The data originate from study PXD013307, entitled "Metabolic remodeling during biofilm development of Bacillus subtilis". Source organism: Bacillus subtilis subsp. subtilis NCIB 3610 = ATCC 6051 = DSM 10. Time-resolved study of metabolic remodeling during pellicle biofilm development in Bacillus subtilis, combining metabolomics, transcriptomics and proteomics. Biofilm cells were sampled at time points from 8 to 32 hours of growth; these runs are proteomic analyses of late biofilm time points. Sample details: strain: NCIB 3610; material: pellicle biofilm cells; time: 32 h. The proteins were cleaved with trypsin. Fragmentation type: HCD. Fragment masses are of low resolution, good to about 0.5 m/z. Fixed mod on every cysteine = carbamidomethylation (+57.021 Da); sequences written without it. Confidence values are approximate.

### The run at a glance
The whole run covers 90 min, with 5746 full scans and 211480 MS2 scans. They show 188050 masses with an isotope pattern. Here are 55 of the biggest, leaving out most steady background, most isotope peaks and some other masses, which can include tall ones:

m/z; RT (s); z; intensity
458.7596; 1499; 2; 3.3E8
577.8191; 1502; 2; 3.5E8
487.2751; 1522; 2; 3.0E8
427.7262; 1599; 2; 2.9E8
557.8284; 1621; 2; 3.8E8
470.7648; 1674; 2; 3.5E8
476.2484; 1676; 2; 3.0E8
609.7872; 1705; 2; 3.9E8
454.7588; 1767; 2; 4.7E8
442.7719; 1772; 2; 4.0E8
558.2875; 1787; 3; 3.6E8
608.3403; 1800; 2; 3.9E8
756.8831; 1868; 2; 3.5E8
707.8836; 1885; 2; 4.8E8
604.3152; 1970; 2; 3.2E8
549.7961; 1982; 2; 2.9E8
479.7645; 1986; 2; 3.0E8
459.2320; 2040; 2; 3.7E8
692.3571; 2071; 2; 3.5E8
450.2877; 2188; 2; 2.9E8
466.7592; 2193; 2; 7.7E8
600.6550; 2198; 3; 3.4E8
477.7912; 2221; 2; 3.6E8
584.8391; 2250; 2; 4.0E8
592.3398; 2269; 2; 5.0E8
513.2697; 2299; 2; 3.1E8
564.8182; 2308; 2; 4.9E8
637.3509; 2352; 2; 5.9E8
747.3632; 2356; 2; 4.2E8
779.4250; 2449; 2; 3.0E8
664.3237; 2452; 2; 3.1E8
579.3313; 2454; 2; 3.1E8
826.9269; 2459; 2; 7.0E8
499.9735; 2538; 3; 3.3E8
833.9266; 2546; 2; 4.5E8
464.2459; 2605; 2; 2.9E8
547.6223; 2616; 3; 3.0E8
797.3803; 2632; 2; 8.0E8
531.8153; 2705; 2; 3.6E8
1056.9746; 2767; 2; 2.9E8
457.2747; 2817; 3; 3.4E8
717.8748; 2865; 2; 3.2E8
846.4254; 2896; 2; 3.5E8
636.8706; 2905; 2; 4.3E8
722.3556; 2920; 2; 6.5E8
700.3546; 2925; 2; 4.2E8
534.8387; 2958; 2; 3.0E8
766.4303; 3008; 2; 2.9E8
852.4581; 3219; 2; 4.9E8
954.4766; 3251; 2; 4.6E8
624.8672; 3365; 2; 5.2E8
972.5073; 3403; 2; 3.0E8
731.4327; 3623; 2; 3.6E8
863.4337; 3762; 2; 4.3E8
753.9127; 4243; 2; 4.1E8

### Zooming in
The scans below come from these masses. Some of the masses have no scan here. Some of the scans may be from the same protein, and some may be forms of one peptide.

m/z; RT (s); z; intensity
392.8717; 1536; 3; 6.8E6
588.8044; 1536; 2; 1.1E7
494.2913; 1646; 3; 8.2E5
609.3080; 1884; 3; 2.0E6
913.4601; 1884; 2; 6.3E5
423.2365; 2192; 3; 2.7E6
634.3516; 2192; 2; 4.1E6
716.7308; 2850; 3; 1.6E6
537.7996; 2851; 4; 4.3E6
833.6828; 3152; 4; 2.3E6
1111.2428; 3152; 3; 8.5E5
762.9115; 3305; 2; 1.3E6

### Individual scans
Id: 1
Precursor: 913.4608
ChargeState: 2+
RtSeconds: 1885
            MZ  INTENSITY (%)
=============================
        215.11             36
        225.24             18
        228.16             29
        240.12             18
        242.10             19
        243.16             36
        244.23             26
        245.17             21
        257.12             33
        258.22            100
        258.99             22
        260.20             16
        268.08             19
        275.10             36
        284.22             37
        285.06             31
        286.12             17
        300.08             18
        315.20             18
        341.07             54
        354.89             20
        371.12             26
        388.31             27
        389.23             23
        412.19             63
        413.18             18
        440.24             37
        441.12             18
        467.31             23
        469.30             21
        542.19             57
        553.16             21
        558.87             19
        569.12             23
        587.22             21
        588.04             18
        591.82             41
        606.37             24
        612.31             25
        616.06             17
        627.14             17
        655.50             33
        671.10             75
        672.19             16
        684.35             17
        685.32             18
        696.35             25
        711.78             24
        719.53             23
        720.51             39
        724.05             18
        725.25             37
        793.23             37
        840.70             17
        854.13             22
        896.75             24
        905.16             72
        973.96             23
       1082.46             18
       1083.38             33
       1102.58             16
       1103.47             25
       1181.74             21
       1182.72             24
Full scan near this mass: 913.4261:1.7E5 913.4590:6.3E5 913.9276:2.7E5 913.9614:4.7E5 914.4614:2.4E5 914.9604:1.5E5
What each peak is:
ion	m/z
b(4)	341.07
b(3)	284.22
b(5)	440.24
y(2)	275.10
b(12)(2+)	655.50
y(2)-18	257.12
y(3)	388.31
a(7)	696.35
b(11)	1181.74
b(6)	587.22
b(10)	1082.46
y(9)	1102.58
ID: PGEGVFHETQVQELQK - near certain
Source protein: Putative teichuronic acid biosynthesis glycosyltransferase TuaC (tuaC, O32272)

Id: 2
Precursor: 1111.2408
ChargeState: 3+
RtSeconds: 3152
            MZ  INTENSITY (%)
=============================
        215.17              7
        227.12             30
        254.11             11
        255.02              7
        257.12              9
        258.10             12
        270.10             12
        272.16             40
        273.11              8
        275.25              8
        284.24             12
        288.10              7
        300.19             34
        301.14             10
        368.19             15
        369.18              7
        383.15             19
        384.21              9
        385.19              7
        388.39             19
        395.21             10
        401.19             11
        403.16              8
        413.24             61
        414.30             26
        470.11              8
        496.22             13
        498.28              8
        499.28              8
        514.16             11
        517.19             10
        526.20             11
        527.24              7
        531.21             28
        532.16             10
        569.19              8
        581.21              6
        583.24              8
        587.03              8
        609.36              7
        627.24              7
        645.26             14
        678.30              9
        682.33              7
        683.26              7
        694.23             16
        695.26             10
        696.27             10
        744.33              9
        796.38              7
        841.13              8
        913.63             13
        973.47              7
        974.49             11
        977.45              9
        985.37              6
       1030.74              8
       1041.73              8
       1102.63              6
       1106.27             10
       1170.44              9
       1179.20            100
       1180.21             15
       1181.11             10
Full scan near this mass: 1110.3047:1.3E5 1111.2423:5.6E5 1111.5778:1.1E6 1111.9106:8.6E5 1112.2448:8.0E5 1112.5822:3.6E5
Relative to scan 1, the neutral mass is about 1505.79 Da heavier. Shared peaks include that scan's y(2), y(3) and y(9).
What each peak is:
ion	m/z
b(3)	413.24
b(2)	227.12
y(3)	388.39
y(5)	645.26
y(16)(2+)	913.63
y(2)-17	258.10
b(4)	526.20
b(3)-18	395.21
y(4)	517.19
b(6)-18	696.27
y(17)(2+)	977.45
y(6)	744.33
y(2)-18	257.12
y(2)	275.25
a(4)	498.28
y(9)	1102.63
ID: ILWITSVYPSSMKPGEGVFHETQVQELQK - near certain
Source protein: Putative teichuronic acid biosynthesis glycosyltransferase TuaC (tuaC, O32272)

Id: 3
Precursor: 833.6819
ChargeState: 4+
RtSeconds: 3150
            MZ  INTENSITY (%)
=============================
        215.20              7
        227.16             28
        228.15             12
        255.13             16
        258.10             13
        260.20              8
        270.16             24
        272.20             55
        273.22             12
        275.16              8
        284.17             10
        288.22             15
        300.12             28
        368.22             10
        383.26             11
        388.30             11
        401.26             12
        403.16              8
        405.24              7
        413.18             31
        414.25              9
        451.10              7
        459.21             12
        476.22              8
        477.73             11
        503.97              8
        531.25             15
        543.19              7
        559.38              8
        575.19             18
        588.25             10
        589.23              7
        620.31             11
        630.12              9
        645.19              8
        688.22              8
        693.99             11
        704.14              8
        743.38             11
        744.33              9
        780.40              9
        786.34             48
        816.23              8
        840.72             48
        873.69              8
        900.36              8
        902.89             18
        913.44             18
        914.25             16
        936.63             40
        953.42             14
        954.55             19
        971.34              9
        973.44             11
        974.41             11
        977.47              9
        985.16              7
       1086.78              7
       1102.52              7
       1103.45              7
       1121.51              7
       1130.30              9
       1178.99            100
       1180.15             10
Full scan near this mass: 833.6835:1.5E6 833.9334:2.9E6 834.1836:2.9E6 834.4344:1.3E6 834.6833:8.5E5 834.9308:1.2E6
Same neutral mass as scan 2, at another charge and at about the same time. The peaks in common include scan 2's b(2), b(3), y(2), y(3), y(5), y(9), y(16)(2+) and y(17)(2+).
What each peak is:
ion	m/z
y(21)(2+)	1178.99
y(22)(3+)	840.72
y(21)(3+)	786.34
b(3)	413.18
b(2)	227.16
y(16)(2+)	913.44
y(2)-17	258.10
y(3)	388.30
y(8) or b(18)(2+)	973.44
y(12)(2+)	743.38
y(11)(2+)	693.99
y(10)(2+)	620.31
b(3) iso1	414.25
y(17)(2+)	977.47
y(20)(2+)	1130.30
y(2)	275.16
y(23)(3+)	873.69
y(5)	645.19
y(19)(2+)	1086.78
y(9)	1102.52
ID: ILWITSVYPSSMKPGEGVFHETQVQELQK - near certain
Source protein: Putative teichuronic acid biosynthesis glycosyltransferase TuaC (tuaC, O32272)

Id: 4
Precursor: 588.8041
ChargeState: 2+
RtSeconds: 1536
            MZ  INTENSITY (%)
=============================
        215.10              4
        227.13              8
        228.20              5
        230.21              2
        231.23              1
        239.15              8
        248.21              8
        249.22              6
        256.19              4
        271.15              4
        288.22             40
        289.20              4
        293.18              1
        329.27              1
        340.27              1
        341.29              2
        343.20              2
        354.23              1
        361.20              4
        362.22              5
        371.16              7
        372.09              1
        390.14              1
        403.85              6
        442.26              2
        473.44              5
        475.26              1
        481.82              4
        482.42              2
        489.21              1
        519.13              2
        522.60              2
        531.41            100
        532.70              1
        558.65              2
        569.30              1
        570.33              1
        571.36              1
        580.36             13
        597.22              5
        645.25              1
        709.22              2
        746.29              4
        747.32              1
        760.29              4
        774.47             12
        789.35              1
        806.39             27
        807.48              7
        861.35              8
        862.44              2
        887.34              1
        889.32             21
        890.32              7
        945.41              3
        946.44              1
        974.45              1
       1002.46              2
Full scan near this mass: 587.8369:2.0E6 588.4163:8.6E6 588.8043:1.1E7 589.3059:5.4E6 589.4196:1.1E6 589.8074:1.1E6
What each peak is:
ion	m/z
y(8)(2+)	531.41
y(2)	288.22
y(6)	806.39
b(7)	889.32
a(7)	861.35
b(3)	371.16
y(6) iso1	807.48
b(7) iso1	890.32
y(6)(2+)	403.85
b(5)	597.22
y(2)-17	271.15
y(7)(2+)	481.82
b(2)	215.10
b(6)	760.29
y(7)-17	945.41
b(8)	1002.46
a(3)	343.20
b(3) iso1	372.09
y(7)-17 iso1	946.44
ID: DVRPEYEIR - near certain
Source protein: Putative teichuronic acid biosynthesis glycosyltransferase TuaC (tuaC, O32272)

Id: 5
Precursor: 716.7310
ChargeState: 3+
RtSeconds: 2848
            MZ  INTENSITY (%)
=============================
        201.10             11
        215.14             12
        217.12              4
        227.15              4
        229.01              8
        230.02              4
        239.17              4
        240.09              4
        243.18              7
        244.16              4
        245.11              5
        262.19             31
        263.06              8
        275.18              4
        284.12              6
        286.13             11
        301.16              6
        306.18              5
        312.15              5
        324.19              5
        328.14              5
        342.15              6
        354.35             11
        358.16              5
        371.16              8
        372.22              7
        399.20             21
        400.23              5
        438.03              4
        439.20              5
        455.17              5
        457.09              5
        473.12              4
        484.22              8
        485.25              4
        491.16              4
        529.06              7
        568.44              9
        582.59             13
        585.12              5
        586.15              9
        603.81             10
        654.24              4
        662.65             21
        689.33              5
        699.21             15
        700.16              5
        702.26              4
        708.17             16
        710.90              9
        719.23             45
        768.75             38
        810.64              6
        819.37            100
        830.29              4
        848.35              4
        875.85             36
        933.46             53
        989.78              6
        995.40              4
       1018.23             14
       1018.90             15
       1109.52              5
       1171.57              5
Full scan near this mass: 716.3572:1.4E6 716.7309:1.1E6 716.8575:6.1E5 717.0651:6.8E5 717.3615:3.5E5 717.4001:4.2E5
What each peak is:
ion	m/z
y(14)(2+)	819.37
y(16)(2+)	933.46
y(12)(2+)	719.23
y(13)(2+)	768.75
y(15)(2+)	875.85
b(4)	399.20
y(11)(2+)	662.65
y(18)(2+)	1018.23
y(10)(2+)	582.59
y(3)-17	354.35
p-18(3+)	710.90
y(3)	371.16
b(3)	284.12
y(17)(2+)	989.78
b(4) iso1	400.23
ID: LGLDITVICPRPFHSAPVR - near certain
Source protein: Putative teichuronic acid biosynthesis glycosyltransferase TuaC (tuaC, O32272)

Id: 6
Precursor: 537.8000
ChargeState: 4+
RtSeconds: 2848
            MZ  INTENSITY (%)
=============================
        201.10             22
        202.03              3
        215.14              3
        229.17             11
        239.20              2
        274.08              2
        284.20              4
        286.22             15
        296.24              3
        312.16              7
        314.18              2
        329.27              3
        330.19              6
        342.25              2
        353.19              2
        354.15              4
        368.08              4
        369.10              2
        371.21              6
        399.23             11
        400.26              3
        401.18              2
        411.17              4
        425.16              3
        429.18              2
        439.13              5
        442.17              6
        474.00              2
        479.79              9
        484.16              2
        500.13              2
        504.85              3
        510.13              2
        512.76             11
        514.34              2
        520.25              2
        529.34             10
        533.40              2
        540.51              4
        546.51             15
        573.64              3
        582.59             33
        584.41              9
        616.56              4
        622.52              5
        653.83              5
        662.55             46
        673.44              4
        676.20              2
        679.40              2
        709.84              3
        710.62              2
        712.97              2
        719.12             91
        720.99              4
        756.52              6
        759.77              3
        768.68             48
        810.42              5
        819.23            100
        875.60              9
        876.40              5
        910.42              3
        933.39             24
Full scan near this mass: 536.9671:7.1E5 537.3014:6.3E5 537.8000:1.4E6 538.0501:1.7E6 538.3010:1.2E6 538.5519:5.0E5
The same neutral mass as scan 5, in a different charge state and at about the same time. The peaks in common include scan 5's y(3), y(10)(2+), y(11)(2+), y(12)(2+), y(13)(2+), y(14)(2+), y(15)(2+) and y(16)(2+).
What each peak is:
ion	m/z
y(14)(2+)	819.23
y(12)(2+)	719.12
y(13)(2+)	768.68
y(11)(2+)	662.55
y(10)(2+)	582.59
y(16)(2+)	933.39
y(14)(3+)	546.51
b(4)	399.23
y(13)(3+)	512.76
y(5)	529.34
y(15)(2+)	875.60
y(12)(3+)	479.79
y(15)(3+)	584.41
y(3)	371.21
b(3)	284.20
b(4) iso1	400.26
y(8)	910.42
y(3)-18	353.19
ID: LGLDITVICPRPFHSAPVR - near certain
Source protein: Putative teichuronic acid biosynthesis glycosyltransferase TuaC (tuaC, O32272)

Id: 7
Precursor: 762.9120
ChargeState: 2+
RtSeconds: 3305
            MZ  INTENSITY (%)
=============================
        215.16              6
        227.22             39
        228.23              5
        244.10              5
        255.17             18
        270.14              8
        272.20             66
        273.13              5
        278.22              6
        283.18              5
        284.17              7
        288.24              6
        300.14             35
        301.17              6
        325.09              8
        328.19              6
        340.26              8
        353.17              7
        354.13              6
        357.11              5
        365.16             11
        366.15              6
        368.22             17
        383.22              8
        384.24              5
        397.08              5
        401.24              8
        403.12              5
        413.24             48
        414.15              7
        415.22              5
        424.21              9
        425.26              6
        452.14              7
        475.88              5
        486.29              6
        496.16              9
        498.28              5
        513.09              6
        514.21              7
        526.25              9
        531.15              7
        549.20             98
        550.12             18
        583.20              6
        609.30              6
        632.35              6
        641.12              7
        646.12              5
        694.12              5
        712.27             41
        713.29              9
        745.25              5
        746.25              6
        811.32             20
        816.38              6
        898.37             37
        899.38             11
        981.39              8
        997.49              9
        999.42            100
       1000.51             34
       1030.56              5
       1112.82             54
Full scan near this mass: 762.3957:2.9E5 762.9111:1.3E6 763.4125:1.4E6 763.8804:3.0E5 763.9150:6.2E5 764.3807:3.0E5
Relative to scan 2, the neutral mass is about 1806.89 Da lighter. Recurring here: scan 2's b(2), b(3) and b(4).
What each peak is:
ion	m/z
y(9)	999.42
y(5)	549.20
b(3)	413.24
y(6)	712.27
b(2)	227.22
y(8)	898.37
y(9) iso1	1000.51
y(7)	811.32
y(5) iso1	550.12
y(8) iso1	899.38
y(3)	365.16
b(4)	526.25
y(6) iso1	713.29
y(9)-18	981.39
y(4)	452.14
y(5)-18	531.15
b(3) iso1	414.15
b(5)-18	609.30
y(2)	278.22
a(4)	498.28
ID: ILWITSVYPSSMK - near certain
Source protein: Putative teichuronic acid biosynthesis glycosyltransferase TuaC (tuaC, O32272)

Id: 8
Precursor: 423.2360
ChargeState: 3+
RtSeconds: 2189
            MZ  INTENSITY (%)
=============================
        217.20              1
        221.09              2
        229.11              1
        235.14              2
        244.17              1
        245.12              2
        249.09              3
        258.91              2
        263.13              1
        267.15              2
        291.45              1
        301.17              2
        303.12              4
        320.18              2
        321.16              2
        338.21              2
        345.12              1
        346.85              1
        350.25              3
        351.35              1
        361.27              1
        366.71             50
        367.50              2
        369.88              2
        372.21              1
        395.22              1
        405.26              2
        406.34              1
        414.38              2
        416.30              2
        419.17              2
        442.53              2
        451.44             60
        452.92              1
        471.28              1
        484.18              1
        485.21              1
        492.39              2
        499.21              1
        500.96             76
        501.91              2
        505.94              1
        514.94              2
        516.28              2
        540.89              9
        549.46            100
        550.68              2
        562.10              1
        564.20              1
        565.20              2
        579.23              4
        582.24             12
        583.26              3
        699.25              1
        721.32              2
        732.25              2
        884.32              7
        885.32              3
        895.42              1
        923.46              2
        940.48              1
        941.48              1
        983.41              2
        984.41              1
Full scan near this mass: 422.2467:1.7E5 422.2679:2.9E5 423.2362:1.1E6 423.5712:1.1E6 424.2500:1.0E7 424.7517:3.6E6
What each peak is:
ion	m/z
y(8)(2+)	549.46
y(7)(2+)	500.96
y(6)(2+)	451.44
y(8)(3+)	366.71
y(4)	582.24
y(8)-17(2+)	540.89
y(4) iso1	583.26
y(6)(3+)	301.17
y(5)-17	721.32
y(7)-17	983.41
y(7)-17 iso1	984.41
ID: GIPVYRPFYR - near certain
Source protein: Putative teichuronic acid biosynthesis glycosyltransferase TuaC (tuaC, O32272)

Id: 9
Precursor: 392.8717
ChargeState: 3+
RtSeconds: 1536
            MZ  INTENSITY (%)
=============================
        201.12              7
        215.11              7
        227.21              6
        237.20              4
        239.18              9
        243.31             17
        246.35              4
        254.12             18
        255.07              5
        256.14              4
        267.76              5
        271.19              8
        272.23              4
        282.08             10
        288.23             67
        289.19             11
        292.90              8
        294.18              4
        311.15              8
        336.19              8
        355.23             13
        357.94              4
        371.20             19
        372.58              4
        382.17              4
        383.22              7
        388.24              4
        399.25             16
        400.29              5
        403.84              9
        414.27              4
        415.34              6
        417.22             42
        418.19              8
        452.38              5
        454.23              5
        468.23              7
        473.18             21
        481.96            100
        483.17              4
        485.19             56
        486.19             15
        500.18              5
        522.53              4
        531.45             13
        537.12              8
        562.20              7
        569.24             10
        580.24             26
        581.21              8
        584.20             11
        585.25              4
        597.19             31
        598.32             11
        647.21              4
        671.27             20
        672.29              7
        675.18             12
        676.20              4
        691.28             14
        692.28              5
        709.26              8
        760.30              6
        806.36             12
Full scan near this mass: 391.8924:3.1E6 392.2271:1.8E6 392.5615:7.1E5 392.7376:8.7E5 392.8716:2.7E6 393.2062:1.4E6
Same neutral mass as scan 4, at another charge and at about the same time. The peaks in common include scan 4's b(3), b(5), b(6), y(2), y(6), y(6)(2+), y(7)(2+) and y(8)(2+).
What each peak is:
ion	m/z
y(7)(2+)	481.96
y(2)	288.23
y(3)	417.22
b(5)	597.19
y(4)	580.24
b(3)	371.20
y(3)-18	399.25
y(5)-18	691.28
y(8)(2+)	531.45
y(5)(2+)	355.23
y(6)	806.36
b(5) iso1	598.32
y(6)(2+)	403.84
y(4) iso1	581.21
y(3) iso1	418.19
y(2)-17	271.19
y(5)	709.26
b(2)	215.11
b(4)	468.23
b(6)	760.30
y(3)-18 iso1	400.29
ID: DVRPEYEIR - near certain
Source protein: Putative teichuronic acid biosynthesis glycosyltransferase TuaC (tuaC, O32272)

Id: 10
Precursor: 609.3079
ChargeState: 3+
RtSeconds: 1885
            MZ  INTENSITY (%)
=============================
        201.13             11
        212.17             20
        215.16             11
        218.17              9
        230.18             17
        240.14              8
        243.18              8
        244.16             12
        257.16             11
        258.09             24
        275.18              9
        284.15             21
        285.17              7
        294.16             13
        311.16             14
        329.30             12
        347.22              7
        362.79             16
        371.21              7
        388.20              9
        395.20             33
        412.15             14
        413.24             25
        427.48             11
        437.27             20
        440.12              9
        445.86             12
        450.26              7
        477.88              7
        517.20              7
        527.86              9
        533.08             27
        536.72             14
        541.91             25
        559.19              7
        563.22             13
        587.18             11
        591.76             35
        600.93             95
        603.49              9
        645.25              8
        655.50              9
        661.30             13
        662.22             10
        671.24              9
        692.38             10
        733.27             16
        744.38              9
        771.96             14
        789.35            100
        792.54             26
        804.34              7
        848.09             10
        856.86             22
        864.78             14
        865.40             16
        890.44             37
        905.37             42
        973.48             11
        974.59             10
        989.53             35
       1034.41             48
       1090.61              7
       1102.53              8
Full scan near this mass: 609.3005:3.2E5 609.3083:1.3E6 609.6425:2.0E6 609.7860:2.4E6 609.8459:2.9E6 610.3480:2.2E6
Same neutral mass as scan 1, at another charge and at about the same time. Recurring here: scan 1's b(3), b(5), b(6), b(12)(2+), y(2), y(3) and y(9).
What each peak is:
ion	m/z
b(11)(2+)	591.76
b(10)(2+)	541.91
y(2)-17	258.09
b(3)	284.15
y(15)(2+)	865.40
b(7)(2+)	362.79
y(13)(2+)	771.96
y(2)-18	257.16
b(8)(2+)	427.48
y(8)	973.48
b(6)	587.18
y(6)	744.38
b(5)	440.12
b(12)(2+)	655.50
y(2)	275.18
y(3)	388.20
p-18(3+)	603.49
y(5)	645.25
y(9)	1102.53
y(4)	517.20
b(9)(2+)	477.88
y(3)-17	371.21
a(6)	559.19
ID: PGEGVFHETQVQELQK - near certain
Source protein: Putative teichuronic acid biosynthesis glycosyltransferase TuaC (tuaC, O32272)

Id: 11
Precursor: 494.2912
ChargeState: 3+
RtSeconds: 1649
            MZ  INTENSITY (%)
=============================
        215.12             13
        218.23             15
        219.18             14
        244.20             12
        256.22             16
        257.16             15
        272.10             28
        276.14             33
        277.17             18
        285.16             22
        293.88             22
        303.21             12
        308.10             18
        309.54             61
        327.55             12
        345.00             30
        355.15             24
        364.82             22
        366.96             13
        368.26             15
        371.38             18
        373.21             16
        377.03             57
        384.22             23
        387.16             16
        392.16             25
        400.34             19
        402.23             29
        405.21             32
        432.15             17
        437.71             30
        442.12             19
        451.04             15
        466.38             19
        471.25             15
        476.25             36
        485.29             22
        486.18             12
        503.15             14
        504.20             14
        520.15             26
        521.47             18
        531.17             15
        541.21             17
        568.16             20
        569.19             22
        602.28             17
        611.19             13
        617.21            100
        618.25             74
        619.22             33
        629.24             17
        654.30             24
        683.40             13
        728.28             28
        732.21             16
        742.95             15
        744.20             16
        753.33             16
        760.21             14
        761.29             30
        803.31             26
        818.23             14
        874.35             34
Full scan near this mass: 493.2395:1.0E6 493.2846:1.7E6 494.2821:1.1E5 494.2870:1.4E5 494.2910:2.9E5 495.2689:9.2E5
What each peak is:
ion	m/z
y(7)(2+)	377.03
b(9)-18(2+)	405.21
b(8)	728.28
y(6)	654.30
b(4)	384.22
b(8)(2+)	364.82
y(5)	541.21
b(7)	629.24
y(7)	753.33
b(5)	471.25
ID: RAVGSASVVLAVSHK - very likely
Source protein: Putative teichuronic acid biosynthesis glycosyltransferase TuaC (tuaC, O32272)

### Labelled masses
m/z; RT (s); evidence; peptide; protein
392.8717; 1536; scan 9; DVRPEYEIR; tuaC
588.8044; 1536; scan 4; DVRPEYEIR; tuaC
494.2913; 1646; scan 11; RAVGSASVVLAVSHK; tuaC
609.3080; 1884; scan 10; PGEGVFHETQVQELQK; tuaC
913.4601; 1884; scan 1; PGEGVFHETQVQELQK; tuaC
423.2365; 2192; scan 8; GIPVYRPFYR; tuaC
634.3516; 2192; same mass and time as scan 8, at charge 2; GIPVYRPFYR; tuaC
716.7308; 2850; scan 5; LGLDITVICPRPFHSAPVR; tuaC
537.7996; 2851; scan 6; LGLDITVICPRPFHSAPVR; tuaC
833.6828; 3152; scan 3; ILWITSVYPSSMKPGEGVFHETQVQELQK; tuaC
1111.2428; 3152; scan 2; ILWITSVYPSSMKPGEGVFHETQVQELQK; tuaC
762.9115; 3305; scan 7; ILWITSVYPSSMK; tuaC

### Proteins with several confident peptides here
- Scans 1, 2, 3, 4, 5, 6, 7, 8, 9, 10 and 11: 7 peptides of Putative teichuronic acid biosynthesis glycosyltransferase TuaC (tuaC, O32272). These scans cover residues 3-50, 60-68, 70-79 and 160-174 of its 389 residues.